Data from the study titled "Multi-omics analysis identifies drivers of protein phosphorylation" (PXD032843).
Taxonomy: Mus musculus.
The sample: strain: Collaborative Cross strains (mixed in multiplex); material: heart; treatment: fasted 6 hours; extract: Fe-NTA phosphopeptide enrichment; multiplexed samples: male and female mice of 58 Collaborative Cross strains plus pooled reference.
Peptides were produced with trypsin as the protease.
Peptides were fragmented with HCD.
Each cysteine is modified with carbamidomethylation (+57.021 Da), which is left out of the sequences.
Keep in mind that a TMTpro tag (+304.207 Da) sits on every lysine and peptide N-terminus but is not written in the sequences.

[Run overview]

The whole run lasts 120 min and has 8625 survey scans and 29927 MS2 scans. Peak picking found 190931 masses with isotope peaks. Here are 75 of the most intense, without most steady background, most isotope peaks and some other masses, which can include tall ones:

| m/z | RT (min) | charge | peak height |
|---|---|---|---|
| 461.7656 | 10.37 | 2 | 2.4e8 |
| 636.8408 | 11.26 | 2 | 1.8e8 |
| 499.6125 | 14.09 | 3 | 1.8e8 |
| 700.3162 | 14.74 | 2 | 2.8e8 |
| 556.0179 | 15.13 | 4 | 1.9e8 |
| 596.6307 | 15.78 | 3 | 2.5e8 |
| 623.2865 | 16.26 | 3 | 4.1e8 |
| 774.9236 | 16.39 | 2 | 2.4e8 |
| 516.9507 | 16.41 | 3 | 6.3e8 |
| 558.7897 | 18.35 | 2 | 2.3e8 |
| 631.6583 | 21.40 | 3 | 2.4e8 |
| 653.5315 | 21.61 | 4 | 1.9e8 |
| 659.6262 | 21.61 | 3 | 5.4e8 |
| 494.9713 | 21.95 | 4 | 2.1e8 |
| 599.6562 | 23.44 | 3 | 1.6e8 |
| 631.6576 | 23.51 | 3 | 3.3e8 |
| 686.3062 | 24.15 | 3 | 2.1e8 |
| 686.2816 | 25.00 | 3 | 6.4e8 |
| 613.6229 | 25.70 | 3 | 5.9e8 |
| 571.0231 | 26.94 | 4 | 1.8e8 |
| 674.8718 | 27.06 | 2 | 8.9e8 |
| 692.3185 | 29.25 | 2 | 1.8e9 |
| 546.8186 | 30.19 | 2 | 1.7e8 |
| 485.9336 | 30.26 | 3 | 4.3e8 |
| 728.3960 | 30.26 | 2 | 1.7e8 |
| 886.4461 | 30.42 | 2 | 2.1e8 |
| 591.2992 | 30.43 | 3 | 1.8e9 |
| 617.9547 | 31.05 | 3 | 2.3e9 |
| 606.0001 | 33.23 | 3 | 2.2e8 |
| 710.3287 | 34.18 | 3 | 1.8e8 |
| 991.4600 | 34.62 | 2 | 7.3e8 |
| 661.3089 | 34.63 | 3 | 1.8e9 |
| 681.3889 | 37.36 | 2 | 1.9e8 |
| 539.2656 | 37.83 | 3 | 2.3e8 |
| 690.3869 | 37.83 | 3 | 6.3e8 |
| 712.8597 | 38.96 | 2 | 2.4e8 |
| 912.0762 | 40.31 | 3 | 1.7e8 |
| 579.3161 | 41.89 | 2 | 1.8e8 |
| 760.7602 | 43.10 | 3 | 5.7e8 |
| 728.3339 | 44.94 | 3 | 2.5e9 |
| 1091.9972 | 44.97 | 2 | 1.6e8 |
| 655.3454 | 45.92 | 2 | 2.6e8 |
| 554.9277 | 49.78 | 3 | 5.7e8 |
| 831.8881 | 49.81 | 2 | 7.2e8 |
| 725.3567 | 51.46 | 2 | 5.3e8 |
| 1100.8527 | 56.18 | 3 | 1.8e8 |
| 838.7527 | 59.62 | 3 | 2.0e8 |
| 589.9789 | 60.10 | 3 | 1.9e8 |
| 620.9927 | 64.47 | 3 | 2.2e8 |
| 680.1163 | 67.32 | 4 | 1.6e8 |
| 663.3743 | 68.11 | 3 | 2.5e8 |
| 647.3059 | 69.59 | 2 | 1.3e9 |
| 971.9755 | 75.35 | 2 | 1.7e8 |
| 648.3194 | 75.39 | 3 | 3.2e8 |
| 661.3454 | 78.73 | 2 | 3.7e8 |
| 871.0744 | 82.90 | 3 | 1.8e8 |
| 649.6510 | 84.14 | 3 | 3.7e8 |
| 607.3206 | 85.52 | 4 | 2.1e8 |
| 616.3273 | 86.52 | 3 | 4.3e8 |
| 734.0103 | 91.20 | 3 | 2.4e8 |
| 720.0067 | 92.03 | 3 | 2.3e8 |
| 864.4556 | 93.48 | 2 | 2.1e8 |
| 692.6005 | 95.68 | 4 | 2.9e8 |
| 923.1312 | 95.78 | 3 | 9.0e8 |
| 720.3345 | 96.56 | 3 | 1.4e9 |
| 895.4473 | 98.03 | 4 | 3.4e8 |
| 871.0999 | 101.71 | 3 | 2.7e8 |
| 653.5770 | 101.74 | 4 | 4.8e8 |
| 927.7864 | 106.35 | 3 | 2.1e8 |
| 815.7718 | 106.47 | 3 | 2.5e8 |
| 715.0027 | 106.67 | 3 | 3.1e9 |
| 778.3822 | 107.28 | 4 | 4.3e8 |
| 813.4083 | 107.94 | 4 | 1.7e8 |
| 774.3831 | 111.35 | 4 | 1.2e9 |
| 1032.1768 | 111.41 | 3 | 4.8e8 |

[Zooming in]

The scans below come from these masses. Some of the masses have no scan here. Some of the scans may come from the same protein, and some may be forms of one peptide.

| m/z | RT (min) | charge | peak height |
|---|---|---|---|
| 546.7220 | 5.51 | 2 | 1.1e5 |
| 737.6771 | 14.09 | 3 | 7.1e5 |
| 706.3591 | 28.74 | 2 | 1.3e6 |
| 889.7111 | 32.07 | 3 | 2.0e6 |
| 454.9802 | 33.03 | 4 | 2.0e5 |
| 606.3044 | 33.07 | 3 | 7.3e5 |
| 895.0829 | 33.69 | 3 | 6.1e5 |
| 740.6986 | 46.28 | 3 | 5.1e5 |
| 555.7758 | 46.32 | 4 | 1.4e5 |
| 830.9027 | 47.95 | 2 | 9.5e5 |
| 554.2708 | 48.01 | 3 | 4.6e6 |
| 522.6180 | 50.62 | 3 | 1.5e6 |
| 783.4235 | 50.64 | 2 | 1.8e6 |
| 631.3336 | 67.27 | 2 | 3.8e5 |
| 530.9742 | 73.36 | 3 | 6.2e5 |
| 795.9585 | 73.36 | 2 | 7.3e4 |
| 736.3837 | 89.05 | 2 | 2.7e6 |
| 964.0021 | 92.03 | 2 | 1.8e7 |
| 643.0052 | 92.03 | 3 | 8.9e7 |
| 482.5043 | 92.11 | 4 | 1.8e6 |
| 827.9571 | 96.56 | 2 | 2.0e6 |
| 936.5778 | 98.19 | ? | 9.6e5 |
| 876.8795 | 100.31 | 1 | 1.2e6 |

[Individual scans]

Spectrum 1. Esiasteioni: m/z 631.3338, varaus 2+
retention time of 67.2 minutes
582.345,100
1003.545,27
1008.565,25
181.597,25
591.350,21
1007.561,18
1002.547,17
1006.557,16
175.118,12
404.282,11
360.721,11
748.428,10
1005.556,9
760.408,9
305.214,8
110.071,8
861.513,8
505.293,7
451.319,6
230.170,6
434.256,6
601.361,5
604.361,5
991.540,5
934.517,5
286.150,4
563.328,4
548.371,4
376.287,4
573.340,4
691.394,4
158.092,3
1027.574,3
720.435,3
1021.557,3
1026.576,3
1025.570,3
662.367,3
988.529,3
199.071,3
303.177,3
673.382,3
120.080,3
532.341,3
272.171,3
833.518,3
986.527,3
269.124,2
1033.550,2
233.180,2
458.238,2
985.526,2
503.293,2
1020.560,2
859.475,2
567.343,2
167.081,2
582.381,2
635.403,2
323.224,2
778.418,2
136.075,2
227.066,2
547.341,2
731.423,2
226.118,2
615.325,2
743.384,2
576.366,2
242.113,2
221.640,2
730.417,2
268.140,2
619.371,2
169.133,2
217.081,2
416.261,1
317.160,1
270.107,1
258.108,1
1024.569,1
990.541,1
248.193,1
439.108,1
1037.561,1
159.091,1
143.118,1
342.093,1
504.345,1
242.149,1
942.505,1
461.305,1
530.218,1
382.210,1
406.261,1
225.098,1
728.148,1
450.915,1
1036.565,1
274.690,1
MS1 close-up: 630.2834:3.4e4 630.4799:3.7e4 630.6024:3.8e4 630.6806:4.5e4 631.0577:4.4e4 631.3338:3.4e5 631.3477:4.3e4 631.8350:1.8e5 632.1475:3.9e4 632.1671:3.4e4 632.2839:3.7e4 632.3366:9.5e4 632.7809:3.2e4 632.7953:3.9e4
Annotation:
- 175.118: y1+ +R
- 303.177: y2+ +Q
- 416.261: y3+ +L
- 563.328: y4+ +F
- 404.282: b1+ +V
- 461.305: b2+ +G
- 532.341: b3+ +A
- 158.092: y1-NH3+
- 286.150: y2-NH3+
- 760.408: y7-H3PO4+
- 601.361: b4-H3PO4+
- 748.428: b5-H3PO4+
- 861.513: b6-H3PO4+
- 376.287: a1+
- 504.345: a3+
- 582.345: prec-H3PO4++
- 120.080: imm(F)
- 305.214: cleaved tag
Sequence: VGAS(+79.97)FLQR, probability 0.99
Protein: Aspartate aminotransferase, mitochondrial (Got2, P05202)

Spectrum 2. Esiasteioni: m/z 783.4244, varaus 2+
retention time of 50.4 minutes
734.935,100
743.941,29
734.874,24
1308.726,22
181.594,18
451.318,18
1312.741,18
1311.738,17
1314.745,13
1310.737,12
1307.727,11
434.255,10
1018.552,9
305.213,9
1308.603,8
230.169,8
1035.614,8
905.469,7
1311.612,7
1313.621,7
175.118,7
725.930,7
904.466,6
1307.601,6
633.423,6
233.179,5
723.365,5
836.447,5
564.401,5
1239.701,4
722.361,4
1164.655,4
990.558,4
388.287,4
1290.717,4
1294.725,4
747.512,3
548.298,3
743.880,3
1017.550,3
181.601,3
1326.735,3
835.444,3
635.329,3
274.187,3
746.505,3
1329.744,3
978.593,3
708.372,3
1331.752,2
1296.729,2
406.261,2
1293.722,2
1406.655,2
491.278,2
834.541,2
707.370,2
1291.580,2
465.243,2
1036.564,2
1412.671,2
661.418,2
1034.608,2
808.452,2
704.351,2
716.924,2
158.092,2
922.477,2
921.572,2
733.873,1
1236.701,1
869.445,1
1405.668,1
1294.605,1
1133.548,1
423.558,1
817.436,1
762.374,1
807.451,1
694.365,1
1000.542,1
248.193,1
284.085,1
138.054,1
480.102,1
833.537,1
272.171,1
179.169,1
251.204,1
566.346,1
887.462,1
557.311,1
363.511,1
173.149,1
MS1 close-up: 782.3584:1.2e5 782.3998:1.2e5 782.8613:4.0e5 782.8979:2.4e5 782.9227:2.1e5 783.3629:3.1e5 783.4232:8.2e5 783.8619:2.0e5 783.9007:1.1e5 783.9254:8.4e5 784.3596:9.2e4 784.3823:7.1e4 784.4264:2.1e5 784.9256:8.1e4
Annotation:
- 451.318: y1+ +K
- 564.401: y2+ +I
- 1018.552: y6+
- 434.255: b1+ +E
- 491.278: b2+ +G
- 548.298: b3+ +G
- 635.329: b4+ +S
- 722.361: b5+ +S
- 835.444: b6+ +L
- 633.423: y3-H3PO4+
- 746.505: y4-H3PO4+
- 833.537: y5-H3PO4+
- 1000.542: y6-H2O+
- 1034.608: y8-H3PO4+
- 704.351: b5-H2O+
- 817.436: b6-H2O+
- 904.466: b7-H3PO4+
- 1017.550: b8-H3PO4+
- 406.261: a1+
- 694.365: a5+
- 807.451: a6+
- 305.213: cleaved tag
Sequence: EGGSSLS(+79.97)IK, probability 0.99
Protein: Insulin receptor (Insr, P15208)

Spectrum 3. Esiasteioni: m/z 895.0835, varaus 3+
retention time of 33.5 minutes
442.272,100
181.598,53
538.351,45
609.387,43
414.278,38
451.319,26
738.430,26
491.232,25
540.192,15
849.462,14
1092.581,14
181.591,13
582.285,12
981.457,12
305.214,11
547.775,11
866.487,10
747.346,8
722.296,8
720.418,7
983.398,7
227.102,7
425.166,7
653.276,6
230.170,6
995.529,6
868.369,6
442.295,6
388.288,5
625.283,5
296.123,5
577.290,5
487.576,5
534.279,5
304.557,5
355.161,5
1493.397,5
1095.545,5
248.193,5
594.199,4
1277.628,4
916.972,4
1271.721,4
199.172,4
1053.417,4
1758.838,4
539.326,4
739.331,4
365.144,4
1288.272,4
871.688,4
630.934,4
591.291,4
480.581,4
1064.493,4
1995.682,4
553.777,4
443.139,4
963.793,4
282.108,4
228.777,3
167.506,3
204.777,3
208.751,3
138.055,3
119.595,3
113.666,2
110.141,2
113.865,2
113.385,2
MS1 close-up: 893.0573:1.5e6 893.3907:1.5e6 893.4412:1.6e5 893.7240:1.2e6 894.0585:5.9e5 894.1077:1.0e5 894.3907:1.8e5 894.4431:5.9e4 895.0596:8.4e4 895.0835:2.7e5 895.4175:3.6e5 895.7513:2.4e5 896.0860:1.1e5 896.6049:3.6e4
Annotation:
- 451.319: y1+ +K
- 538.351: y2+ +S
- 609.387: y3+ +A
- 738.430: y4+ +E
- 866.487: y5+ +Q
- 995.529: y6+ +E
- 1092.581: y7+ +P
- 442.272: b1+ +H
- 539.326: b2+ +P
- 981.457: b6+
- 491.232: b6++
- 547.775: b7++ +L
- 591.291: b8++ +S
- 720.418: y4-H2O+
- 849.462: y5-NH3+
- 582.285: b8-H2O++
- 747.346: b11-H3PO4++
- 414.278: a1+
- 227.102: internal-PE
- 355.161: internal-PEQ
- 425.166: internal-PPDD
- 443.139: internal-PDDD
- 540.192: internal-PPDDD
- 653.276: internal-PPDDDL
- 305.214: cleaved tag
Sequence: HPPDDDLSQDS(+79.97)PEQEASK, probability 0.75 / HPPDDDLS(+79.97)QDSPEQEASK, probability 0.25
The peaks do not settle the modification site.
Protein: Forkhead box protein J2 (Foxj2, Q9ES18)

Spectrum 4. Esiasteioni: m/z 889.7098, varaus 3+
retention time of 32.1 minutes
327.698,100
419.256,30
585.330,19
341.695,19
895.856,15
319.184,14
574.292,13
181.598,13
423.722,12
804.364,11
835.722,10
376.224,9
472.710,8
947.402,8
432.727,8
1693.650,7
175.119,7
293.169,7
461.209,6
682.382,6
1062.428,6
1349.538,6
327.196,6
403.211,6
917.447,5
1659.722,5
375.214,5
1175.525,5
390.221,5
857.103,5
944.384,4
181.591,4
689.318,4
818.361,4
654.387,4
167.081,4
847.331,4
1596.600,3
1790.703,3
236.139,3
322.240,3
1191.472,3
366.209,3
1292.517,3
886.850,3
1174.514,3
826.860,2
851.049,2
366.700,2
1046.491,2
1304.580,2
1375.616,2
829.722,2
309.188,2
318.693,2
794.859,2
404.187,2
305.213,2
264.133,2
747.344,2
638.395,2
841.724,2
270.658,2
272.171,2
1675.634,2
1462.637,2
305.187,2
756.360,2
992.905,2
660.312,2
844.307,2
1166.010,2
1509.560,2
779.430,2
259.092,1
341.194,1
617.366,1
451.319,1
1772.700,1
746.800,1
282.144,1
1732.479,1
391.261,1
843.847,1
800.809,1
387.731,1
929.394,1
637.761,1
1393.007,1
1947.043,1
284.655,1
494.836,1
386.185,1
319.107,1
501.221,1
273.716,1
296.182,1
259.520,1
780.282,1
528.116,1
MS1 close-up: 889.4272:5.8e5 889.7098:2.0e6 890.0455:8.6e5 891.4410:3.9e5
Annotation:
- 175.119: y1+ +R
- 404.187: y4+ +GGD
- 461.209: y5+ +G
- 574.292: y6+ +L
- 689.318: y7+ +D
- 818.361: y8+ +E
- 947.402: y9+ +E
- 1062.428: y10+ +D
- 1191.472: y11+ +E
- 1596.600: y15+
- 1693.650: y16+ +P
- 847.331: y16++
- 1790.703: y17+ +P
- 895.856: y17++
- 944.384: y18++ +P
- 992.905: y19++ +P
- 419.256: b1+ +N
- 929.394: y9-H2O+
- 1675.634: y16-H2O+
- 1772.700: y17-H2O+
- 886.850: y17-H2O++
- 585.330: b3-H3PO4+
- 682.382: b4-H3PO4+
- 779.430: b5-H3PO4+
- 391.261: a1+
- 319.107: internal-TCG
- 305.213: cleaved tag
Sequence: NPS(+79.97)PPPPTCGSEDEEDLGGGDR, probability 0.99
Protein: Protein SAAL1 (Saal1, Q9D2C2)

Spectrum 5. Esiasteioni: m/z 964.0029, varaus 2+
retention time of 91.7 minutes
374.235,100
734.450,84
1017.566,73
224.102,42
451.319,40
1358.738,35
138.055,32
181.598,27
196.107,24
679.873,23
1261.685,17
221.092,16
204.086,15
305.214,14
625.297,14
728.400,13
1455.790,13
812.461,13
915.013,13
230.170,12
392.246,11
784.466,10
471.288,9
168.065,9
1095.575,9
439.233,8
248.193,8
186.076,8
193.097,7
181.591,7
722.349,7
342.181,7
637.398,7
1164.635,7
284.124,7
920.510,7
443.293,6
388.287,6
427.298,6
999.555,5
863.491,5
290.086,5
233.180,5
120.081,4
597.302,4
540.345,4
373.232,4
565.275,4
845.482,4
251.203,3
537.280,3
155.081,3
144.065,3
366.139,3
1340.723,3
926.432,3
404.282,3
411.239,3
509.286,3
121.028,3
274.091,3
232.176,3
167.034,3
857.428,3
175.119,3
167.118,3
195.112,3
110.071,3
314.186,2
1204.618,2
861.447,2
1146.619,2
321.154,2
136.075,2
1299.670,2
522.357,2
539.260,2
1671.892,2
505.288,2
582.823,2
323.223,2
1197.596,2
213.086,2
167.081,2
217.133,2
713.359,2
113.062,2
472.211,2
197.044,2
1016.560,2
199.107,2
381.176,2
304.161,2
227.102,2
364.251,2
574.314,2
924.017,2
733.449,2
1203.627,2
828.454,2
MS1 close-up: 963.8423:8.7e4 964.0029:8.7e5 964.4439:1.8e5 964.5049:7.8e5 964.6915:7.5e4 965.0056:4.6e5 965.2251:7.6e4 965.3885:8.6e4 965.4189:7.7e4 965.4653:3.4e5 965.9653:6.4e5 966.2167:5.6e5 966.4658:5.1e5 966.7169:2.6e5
Annotation:
- 451.319: y1+ +K
- 637.398: y2+ +W
- 734.450: y3+ +P
- 863.491: y4+ +E
- 920.510: y5+ +G
- 1017.566: y6+ +P
- 509.286: y6++
- 1164.635: y7+ +F
- 582.823: y7++
- 1261.685: y8+ +P
- 1358.738: y9+ +P
- 679.873: y9++
- 1455.790: y10+ +P
- 728.400: y10++
- 472.211: b1+ +S(+79.97)
- 845.482: y4-H2O+
- 999.555: y6-H2O+
- 1146.619: y7-H2O+
- 1340.723: y9-H2O+
- 471.288: b2-H3PO4+
- 812.461: b5-H3PO4+
- 1095.575: b8-H3PO4+
- 915.013: prec-H3PO4++
- 155.081: internal-PG
- 167.118: internal-PP-CO
- 195.112: internal-PP
- 199.107: internal-EP-CO
- 227.102: internal-EP
- 284.124: internal-PGE
- 342.181: internal-PPF
- 381.176: internal-PGEP
- 439.233: internal-PPPF
- 625.297: internal-PPFPGE
- 120.081: imm(F)
- 305.214: cleaved tag
Sequence: S(+79.97)PPPFPGEPWK, probability 0.99
Protein: Heat shock protein beta-8 (Hspb8, Q9JK92)

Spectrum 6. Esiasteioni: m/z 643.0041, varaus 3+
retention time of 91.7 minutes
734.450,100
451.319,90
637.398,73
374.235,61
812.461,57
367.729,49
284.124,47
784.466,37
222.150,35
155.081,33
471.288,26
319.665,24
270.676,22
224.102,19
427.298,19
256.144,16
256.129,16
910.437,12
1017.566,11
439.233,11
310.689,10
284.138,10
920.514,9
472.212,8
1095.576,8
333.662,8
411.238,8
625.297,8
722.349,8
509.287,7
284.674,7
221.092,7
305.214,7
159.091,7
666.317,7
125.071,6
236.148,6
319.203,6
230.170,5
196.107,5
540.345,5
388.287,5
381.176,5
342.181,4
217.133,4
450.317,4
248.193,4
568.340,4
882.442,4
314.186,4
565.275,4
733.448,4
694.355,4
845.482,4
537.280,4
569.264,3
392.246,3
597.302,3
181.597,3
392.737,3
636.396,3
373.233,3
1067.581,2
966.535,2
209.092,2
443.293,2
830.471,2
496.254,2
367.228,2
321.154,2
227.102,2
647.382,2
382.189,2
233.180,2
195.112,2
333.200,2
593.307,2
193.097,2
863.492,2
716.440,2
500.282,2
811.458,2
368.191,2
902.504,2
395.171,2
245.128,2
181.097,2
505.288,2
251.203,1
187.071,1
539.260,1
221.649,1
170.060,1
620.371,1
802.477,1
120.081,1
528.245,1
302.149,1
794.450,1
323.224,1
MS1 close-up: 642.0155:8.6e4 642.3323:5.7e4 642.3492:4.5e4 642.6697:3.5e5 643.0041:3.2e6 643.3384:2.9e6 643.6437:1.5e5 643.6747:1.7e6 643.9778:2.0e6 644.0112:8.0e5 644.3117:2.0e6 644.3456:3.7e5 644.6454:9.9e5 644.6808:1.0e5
Same neutral mass as scan 5, in a different charge state and at about the same time. Recurring here: scan 5's b1+, y1+, y2+, y3+, y4+, y5+, y6+ and y6++.
Annotation:
- 451.319: y1+ +K
- 637.398: y2+ +W
- 319.203: y2++
- 734.450: y3+ +P
- 367.729: y3++
- 863.492: y4+ +E
- 920.514: y5+ +G
- 1017.566: y6+ +P
- 509.287: y6++
- 472.212: b1+ +S(+79.97)
- 569.264: b2+ +P
- 666.317: b3+ +P
- 910.437: b5+ +PF
- 620.371: y2-NH3+
- 310.689: y2-NH3++
- 716.440: y3-H2O+
- 845.482: y4-H2O+
- 902.504: y5-H2O+
- 500.282: y6-H2O++
- 471.288: b2-H3PO4+
- 568.340: b3-H3PO4+
- 812.461: b5-H3PO4+
- 966.535: b7-H3PO4+
- 1095.576: b8-H3PO4+
- 882.442: a5+
- 155.081: internal-PG
- 187.071: internal-GE
- 195.112: internal-PP
- 209.092: internal-EP-H2O
- 217.133: internal-PF-CO
- 227.102: internal-EP
- 245.128: internal-PF
- 256.144: internal-PW-CO
- 284.124: internal-PGE
- 284.138: internal-PW
- 302.149: internal-FPG
- 342.181: internal-PPF
- 381.176: internal-PGEP
- 439.233: internal-PPPF
- 496.254: internal-PPFPG
- 528.245: internal-PFPGE
- 593.307: internal-PPPFPG
- 625.297: internal-PPFPGE
- 120.081: imm(F)
- 159.091: imm(W)
- 305.214: cleaved tag
Sequence: S(+79.97)PPPFPGEPWK, probability 0.99
Protein: Heat shock protein beta-8 (Hspb8, Q9JK92)

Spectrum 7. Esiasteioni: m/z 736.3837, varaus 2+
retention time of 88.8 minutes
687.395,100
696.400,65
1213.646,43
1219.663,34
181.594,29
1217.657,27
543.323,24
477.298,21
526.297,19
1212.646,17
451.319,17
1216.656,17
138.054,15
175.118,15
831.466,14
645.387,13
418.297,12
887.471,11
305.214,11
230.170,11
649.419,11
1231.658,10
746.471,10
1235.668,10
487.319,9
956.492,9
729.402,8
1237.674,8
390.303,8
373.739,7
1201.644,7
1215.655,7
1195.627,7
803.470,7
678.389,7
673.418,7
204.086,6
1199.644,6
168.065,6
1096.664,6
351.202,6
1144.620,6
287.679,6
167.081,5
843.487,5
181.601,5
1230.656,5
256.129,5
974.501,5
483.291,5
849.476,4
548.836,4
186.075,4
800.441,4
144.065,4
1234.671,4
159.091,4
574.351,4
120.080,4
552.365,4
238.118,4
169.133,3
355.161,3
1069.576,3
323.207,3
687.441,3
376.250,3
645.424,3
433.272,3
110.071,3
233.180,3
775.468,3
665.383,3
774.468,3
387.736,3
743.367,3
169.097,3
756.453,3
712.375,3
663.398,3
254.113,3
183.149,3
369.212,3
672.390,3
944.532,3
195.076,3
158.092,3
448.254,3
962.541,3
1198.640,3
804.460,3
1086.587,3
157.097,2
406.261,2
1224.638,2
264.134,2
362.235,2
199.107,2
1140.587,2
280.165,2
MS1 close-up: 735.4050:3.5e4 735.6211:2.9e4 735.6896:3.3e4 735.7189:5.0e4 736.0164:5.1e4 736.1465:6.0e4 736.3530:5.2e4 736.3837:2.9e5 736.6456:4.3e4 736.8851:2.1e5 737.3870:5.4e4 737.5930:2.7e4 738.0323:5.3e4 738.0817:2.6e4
Annotation:
- 175.118: y1+ +R
- 543.323: y5+
- 729.402: y6+ +W
- 800.441: y7+ +A
- 887.471: y8+ +S
- 418.297: b1+ +L
- 743.367: b4+ +S(+79.97)SA
- 158.092: y1-NH3+
- 526.297: y5-NH3+
- 712.375: y6-NH3+
- 956.492: y9-H3PO4+
- 487.319: b2-H3PO4+
- 574.351: b3-H3PO4+
- 645.387: b4-H3PO4+
- 831.466: b5-H3PO4+
- 1086.587: b8-H3PO4+
- 390.303: a1+
- 687.395: prec-H3PO4++
- 238.118: internal-PGT-H2O
- 256.129: internal-PGT
- 369.212: internal-PGTL
- 159.091: imm(W)
- 305.214: cleaved tag
Sequence: LS(+79.97)SAWPGTLR, probability 0.98
Protein: Heat shock protein beta-8 (Hspb8, Q9JK92)

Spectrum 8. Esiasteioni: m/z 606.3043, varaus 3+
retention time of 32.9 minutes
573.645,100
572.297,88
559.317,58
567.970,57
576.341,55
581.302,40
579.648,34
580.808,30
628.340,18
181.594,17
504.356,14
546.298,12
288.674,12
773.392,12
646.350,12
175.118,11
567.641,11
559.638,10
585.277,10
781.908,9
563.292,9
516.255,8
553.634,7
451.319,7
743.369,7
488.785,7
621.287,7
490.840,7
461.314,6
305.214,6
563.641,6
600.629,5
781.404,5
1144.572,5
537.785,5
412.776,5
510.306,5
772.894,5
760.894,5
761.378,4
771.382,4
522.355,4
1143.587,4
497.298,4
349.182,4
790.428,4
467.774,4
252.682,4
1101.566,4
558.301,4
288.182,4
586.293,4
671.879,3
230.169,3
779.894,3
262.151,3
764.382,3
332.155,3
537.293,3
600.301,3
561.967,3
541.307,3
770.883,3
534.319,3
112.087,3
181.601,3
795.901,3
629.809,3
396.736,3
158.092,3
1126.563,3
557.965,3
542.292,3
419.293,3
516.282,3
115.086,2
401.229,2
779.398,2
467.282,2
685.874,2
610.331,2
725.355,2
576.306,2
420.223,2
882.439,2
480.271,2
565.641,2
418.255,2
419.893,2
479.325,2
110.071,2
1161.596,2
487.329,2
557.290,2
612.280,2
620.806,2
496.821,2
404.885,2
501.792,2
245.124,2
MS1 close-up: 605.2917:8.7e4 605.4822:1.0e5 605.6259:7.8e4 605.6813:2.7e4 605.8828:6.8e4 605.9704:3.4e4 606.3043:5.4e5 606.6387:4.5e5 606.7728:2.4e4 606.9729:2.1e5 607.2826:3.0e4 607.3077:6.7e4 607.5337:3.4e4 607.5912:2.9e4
Annotation:
- 175.118: y1+ +R
- 262.151: y2+ +S
- 349.182: y3+ +S
- 559.317: y5+ +PL
- 621.287: y10++
- 461.314: b1+ +R
- 576.341: b2+ +D
- 288.674: b2++
- 488.785: b5++ +PFR
- 546.298: b6++ +D
- 158.092: y1-NH3+
- 245.124: y2-NH3+
- 332.155: y3-NH3+
- 541.307: y5-H2O+
- 542.292: y5-NH3+
- 628.340: y6-H3PO4+
- 743.369: y7-H3PO4+
- 1143.587: y10-H3PO4+
- 572.297: y10-H3PO4++
- 612.280: y10-H2O++
- 480.271: b5-NH3++
- 537.293: b6-H2O++
- 537.785: b6-NH3++
- 580.808: b7-H3PO4++
- 685.874: b9-H3PO4++
- 573.645: prec-H3PO4+++
- 600.301: prec-H2O+++
- 600.629: prec-NH3+++
- 401.229: internal-PFR
- 516.255: internal-DPFR
- 112.087: imm(R-NH3)
- 305.214: cleaved tag
Sequence: RDPFRDS(+79.97)PLSSR, probability 0.99
Protein: Heat shock protein beta-8 (Hspb8, Q9JK92)

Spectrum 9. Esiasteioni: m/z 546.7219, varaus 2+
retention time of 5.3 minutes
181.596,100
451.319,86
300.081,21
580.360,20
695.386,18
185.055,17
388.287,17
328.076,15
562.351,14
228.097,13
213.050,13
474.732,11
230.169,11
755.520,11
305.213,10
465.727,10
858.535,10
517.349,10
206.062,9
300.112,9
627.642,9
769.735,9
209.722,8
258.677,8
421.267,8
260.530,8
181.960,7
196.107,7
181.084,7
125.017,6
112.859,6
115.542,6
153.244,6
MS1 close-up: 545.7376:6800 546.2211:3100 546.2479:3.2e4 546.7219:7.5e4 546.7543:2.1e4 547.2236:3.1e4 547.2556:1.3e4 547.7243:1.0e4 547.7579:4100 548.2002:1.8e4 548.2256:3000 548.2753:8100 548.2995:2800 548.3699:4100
Annotation: nothing assigned
Sequence: unassigned

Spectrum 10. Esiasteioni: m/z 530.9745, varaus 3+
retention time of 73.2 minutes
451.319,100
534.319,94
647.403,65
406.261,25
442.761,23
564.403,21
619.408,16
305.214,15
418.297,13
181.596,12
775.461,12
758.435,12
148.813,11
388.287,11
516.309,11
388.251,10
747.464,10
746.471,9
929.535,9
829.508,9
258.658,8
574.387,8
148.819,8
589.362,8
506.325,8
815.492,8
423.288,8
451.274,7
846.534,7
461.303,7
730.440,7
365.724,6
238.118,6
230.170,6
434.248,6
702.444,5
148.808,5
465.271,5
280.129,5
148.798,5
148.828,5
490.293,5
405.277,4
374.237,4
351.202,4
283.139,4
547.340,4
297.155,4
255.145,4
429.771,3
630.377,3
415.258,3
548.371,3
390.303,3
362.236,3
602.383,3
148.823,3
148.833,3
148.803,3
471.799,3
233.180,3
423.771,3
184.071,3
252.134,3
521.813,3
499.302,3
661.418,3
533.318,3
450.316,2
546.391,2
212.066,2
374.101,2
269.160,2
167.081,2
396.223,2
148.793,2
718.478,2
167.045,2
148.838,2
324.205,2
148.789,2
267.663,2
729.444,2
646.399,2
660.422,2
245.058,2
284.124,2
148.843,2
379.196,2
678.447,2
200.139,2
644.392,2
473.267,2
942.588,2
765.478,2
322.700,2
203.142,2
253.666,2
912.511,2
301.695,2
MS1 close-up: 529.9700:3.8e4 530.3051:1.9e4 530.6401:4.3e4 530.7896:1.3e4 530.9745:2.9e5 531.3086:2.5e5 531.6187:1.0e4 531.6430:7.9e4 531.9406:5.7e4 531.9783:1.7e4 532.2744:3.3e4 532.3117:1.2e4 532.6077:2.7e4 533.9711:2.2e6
Annotation:
- 451.319: y1+ +K
- 564.403: y2+ +L
- 678.447: y3+ +N
- 406.261: b1+ +T
- 534.319: b2+ +Q
- 647.403: b3+ +L
- 746.471: b4+ +V
- 546.391: y2-H2O+
- 661.418: y3-NH3+
- 747.464: y4-H3PO4+
- 374.237: y4-H3PO4++
- 846.534: y5-H3PO4+
- 423.771: y5-H3PO4++
- 516.309: b2-H2O+
- 630.377: b3-NH3+
- 729.444: b4-NH3+
- 815.492: b5-H3PO4+
- 929.535: b6-H3PO4+
- 506.325: a2+
- 619.408: a3+
- 718.478: a4+
- 305.214: cleaved tag
Sequence: TQLVS(+79.97)NLK, probability 0.99
Protein: Aspartate aminotransferase, mitochondrial (Got2, P05202)

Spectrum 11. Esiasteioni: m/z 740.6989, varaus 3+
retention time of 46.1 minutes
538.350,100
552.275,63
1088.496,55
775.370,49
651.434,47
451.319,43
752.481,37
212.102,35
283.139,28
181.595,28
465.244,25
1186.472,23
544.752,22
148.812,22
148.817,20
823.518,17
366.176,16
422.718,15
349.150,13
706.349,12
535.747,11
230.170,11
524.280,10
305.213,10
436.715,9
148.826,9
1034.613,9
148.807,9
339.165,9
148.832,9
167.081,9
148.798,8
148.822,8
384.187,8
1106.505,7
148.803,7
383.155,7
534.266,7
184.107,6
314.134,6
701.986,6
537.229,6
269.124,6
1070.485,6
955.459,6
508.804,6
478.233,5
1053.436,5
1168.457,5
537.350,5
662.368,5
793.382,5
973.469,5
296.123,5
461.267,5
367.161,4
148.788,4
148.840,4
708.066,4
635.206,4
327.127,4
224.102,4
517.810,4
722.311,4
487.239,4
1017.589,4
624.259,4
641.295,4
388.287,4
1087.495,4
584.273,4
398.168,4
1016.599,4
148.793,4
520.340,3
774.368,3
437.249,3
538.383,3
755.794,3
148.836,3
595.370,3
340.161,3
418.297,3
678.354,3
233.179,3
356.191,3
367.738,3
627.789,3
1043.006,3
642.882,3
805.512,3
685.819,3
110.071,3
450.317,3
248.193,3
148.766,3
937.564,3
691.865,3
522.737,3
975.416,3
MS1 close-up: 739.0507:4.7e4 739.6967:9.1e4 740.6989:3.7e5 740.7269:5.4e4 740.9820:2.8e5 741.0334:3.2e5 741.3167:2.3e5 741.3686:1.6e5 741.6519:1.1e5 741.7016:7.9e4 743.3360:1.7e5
Annotation:
- 451.319: y1+ +K
- 538.350: y2+ +S
- 651.434: y3+ +L
- 752.481: y4+ +T
- 823.518: y5+ +A
- 937.564: y6+ +N
- 1034.613: y7+ +P
- 517.810: y7++
- 465.244: b1+ +C
- 552.275: b2+ +S
- 706.349: b4+ +PG
- 1186.472: b8+
- 520.340: y2-H2O+
- 367.738: y4-H2O++
- 805.512: y5-H2O+
- 1016.599: y7-H2O+
- 1017.589: y7-NH3+
- 508.804: y7-H2O++
- 534.266: b2-H2O+
- 775.370: b5-H3PO4+
- 973.469: b7-H3PO4+
- 1053.436: b7-H2O+
- 1088.496: b8-H3PO4+
- 1168.457: b8-H2O+
- 437.249: a1+
- 524.280: a2+
- 678.354: a4+
- 184.107: internal-PN-CO
- 212.102: internal-PN
- 283.139: internal-PNA
- 296.123: internal-PTD-H2O
- 314.134: internal-PTD
- 327.127: internal-DPN
- 384.187: internal-PNAT
- 398.168: internal-DPNA
- 635.206: internal-PGS(+79.97)PTD
- 305.213: cleaved tag
Sequence: CSPGS(+79.97)PTDPNATLSK, probability 0.98
Protein: Forkhead box protein J2 (Foxj2, Q9ES18)

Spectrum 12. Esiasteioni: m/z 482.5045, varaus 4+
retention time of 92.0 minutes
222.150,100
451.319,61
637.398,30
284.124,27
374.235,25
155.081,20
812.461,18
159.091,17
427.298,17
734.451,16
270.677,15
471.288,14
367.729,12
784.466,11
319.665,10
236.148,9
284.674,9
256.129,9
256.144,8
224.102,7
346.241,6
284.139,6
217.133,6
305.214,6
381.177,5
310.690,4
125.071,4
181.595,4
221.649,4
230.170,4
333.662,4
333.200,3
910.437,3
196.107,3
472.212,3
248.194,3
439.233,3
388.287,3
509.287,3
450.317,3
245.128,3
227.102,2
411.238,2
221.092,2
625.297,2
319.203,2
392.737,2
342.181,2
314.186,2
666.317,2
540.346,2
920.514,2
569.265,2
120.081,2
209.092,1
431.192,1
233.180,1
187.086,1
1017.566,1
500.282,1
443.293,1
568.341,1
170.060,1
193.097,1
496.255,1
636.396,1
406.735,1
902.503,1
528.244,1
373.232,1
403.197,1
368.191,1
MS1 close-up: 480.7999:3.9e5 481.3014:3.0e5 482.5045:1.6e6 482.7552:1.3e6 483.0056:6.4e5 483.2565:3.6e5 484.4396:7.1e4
Same neutral mass as scan 6, in a different charge state and at about the same time. The peaks in common include that scan's y1+, y2+, y2++, y3+, y3++, y5+, y6+ and y6++.
Annotation:
- 451.319: y1+ +K
- 637.398: y2+ +W
- 319.203: y2++
- 734.451: y3+ +P
- 367.729: y3++
- 920.514: y5+ +GE
- 1017.566: y6+ +P
- 509.287: y6++
- 472.212: b1+ +S(+79.97)
- 569.265: b2+ +P
- 666.317: b3+ +P
- 910.437: b5+ +PF
- 310.690: y2-NH3++
- 902.503: y5-H2O+
- 500.282: y6-H2O++
- 471.288: b2-H3PO4+
- 568.341: b3-H3PO4+
- 812.461: b5-H3PO4+
- 284.124: internal-PGE
- 342.181: internal-PPF
- 381.177: internal-PGEP
- 431.192: internal-FPGE
- 439.233: internal-PPPF
- 496.255: internal-PPFPG
- 528.244: internal-PFPGE
- 625.297: internal-PPFPGE
- 120.081: imm(F)
- 159.091: imm(W)
- 305.214: cleaved tag
Sequence: S(+79.97)PPPFPGEPWK, probability 0.99
Protein: Heat shock protein beta-8 (Hspb8, Q9JK92)

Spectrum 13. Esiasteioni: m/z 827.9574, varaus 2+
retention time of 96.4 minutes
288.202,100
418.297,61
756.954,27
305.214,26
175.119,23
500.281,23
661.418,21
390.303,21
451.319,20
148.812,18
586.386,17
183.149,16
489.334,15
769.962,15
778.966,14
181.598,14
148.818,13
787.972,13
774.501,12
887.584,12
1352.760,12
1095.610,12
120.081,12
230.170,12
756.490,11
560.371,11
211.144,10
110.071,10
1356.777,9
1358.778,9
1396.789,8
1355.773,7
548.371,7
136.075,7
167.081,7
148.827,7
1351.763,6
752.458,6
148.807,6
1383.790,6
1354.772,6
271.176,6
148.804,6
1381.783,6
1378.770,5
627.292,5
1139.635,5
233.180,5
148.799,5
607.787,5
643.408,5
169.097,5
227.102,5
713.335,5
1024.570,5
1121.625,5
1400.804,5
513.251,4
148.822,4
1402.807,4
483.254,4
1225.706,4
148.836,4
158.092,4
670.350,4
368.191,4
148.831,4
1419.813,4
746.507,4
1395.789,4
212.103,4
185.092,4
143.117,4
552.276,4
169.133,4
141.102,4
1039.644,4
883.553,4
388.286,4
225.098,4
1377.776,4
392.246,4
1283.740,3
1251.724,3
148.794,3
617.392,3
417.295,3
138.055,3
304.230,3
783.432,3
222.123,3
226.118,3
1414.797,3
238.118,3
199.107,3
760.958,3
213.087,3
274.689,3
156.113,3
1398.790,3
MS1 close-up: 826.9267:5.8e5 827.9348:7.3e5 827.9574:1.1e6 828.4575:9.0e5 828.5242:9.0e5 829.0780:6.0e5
Annotation:
- 175.119: y1+ +R
- 288.202: y2+ +L
- 500.281: y4+ +PD
- 418.297: b1+ +I
- 489.334: b2+ +A
- 560.371: b3+ +A
- 661.418: b4+ +T
- 774.501: b5+ +I
- 887.584: b6+ +L
- 158.092: y1-NH3+
- 271.176: y2-NH3+
- 483.254: y4-NH3+
- 670.350: y6-H3PO4+
- 783.432: y7-H3PO4+
- 1139.635: y11-H3PO4+
- 643.408: b4-H2O+
- 756.490: b5-H2O+
- 390.303: a1+
- 746.507: a5+
- 778.966: prec-H3PO4++
- 305.214: cleaved tag
Sequence: IAATILTS(+79.97)PDLR, probability 0.95 / IAATILT(+79.97)SPDLR, probability 0.05
The peaks do not settle the modification site.
Protein: Aspartate aminotransferase, mitochondrial (Got2, P05202)

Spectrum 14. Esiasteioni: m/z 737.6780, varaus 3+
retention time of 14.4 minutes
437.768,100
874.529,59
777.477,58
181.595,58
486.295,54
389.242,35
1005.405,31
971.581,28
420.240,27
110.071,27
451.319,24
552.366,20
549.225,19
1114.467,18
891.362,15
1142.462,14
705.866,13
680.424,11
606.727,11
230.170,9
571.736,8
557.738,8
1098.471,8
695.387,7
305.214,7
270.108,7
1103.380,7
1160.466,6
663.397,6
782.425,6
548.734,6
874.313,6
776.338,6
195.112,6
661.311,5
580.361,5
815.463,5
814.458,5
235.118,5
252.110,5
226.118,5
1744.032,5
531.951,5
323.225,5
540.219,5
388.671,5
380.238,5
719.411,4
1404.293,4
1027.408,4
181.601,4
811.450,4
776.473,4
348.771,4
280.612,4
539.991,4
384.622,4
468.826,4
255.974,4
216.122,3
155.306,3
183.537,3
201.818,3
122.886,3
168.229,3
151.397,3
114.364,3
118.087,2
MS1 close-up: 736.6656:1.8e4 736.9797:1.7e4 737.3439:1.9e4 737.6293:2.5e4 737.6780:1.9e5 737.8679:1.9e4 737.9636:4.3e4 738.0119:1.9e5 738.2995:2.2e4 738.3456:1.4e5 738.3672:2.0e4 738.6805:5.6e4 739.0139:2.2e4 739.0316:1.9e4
Annotation: nothing assigned
Sequence: unassigned

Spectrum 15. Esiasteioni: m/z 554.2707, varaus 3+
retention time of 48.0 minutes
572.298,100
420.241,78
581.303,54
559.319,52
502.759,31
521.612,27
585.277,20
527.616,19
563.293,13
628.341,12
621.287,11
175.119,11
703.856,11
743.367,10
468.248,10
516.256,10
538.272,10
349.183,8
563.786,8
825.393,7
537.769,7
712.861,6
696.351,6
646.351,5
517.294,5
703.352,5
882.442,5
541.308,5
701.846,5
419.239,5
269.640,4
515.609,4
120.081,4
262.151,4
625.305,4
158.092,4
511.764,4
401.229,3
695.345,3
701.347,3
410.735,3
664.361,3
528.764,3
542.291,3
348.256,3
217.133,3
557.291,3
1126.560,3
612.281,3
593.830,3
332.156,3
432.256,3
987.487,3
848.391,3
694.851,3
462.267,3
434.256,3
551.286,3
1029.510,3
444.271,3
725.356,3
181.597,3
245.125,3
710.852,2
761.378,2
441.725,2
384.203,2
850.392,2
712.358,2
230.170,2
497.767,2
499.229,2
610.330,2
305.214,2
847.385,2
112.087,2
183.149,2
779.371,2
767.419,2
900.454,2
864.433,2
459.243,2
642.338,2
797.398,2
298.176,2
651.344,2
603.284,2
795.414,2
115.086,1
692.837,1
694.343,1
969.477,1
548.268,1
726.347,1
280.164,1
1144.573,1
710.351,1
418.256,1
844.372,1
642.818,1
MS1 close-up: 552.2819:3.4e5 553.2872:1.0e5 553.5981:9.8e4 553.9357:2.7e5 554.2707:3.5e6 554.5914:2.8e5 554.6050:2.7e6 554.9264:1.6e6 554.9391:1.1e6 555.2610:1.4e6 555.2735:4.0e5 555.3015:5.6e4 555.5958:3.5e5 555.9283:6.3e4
Against scan 8, the neutral mass is about 156.10 Da lighter. Recurring here: scan 8's y1+, y2+, y3+, y5+ and y10++. Shifted by that mass, divided by the ion's charge: that scan's b2+ to 420.241 (b1+ here), b5++ to 410.735 (b4++ here), b6++ to 468.248 (b5++ here).
Annotation:
- 175.119: y1+ +R
- 262.151: y2+ +S
- 349.183: y3+ +S
- 462.267: y4+ +L
- 559.319: y5+ +P
- 280.164: y5++
- 499.229: y8++ +RDS(+79.97)
- 621.287: y10++ +PF
- 420.241: b1+ +D
- 517.294: b2+ +P
- 664.361: b3+ +F
- 410.735: b4++ +R
- 468.248: b5++ +D
- 158.092: y1-NH3+
- 245.125: y2-NH3+
- 332.156: y3-NH3+
- 541.308: y5-H2O+
- 542.291: y5-NH3+
- 628.341: y6-H3PO4+
- 743.367: y7-H3PO4+
- 572.298: y10-H3PO4++
- 612.281: y10-H2O++
- 646.351: b3-H2O+
- 459.243: b5-H2O++
- 502.759: b6-H3PO4++
- 551.286: b7-H3PO4++
- 651.344: b9-H3PO4++
- 521.612: prec-H3PO4+++
- 548.268: prec-H2O+++
- 298.176: internal-PLS
- 401.229: internal-PFR
- 516.256: internal-PFRD
- 112.087: imm(R-NH3)
- 120.081: imm(F)
- 305.214: cleaved tag
Sequence: DPFRDS(+79.97)PLSSR, probability 0.99
Protein: Heat shock protein beta-8 (Hspb8, Q9JK92)

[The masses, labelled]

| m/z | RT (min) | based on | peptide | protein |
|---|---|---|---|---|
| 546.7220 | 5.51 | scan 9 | unknown | - |
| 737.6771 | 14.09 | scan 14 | unknown | - |
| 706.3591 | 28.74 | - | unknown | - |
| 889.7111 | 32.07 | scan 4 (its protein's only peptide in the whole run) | NPS(+79.97)PPPPTCGSEDEEDLGGGDR | Saal1 (rests on one peptide) |
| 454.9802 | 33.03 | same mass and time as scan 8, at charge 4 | RDPFRDS(+79.97)PLSSR | Hspb8 |
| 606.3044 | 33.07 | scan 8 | RDPFRDS(+79.97)PLSSR | Hspb8 |
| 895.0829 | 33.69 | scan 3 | HPPDDDLSQDS(+79.97)PEQEASK (site uncertain) | Foxj2 |
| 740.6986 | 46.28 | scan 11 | CSPGS(+79.97)PTDPNATLSK | Foxj2 |
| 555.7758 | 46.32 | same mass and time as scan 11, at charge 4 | CSPGS(+79.97)PTDPNATLSK | Foxj2 |
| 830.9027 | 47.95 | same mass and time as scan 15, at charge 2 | DPFRDS(+79.97)PLSSR | Hspb8 |
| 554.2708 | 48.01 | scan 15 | DPFRDS(+79.97)PLSSR | Hspb8 |
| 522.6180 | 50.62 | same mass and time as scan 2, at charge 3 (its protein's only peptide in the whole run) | EGGSSLS(+79.97)IK | Insr (rests on one peptide) |
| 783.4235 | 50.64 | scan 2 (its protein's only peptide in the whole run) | EGGSSLS(+79.97)IK | Insr (rests on one peptide) |
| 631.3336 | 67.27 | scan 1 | VGAS(+79.97)FLQR | Got2 |
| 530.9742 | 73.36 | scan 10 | TQLVS(+79.97)NLK | Got2 |
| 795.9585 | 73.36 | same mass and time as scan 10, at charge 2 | TQLVS(+79.97)NLK | Got2 |
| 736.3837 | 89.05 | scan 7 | LS(+79.97)SAWPGTLR | Hspb8 |
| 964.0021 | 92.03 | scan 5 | S(+79.97)PPPFPGEPWK | Hspb8 |
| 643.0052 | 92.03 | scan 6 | S(+79.97)PPPFPGEPWK | Hspb8 |
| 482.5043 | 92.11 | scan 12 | S(+79.97)PPPFPGEPWK | Hspb8 |
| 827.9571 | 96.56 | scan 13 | IAATILTS(+79.97)PDLR (site uncertain) | Got2 |
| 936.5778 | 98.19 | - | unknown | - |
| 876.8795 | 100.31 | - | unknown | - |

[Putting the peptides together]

- Scans 1, 10 and 13: 3 peptides of Aspartate aminotransferase, mitochondrial (Got2, P05202). These scans cover residues 140-147, 326-337 and 356-363 of its 430 residues.
- Scans 3 and 11: 2 peptides of Forkhead box protein J2 (Foxj2, Q9ES18). These scans cover residues 42-56 and 154-171 of its 565 residues.
- Scans 5, 6, 7, 8, 12 and 15: 4 peptides of Heat shock protein beta-8 (Hspb8, Q9JK92). These scans cover residues 18-29, 56-65 and 87-97 of its 196 residues.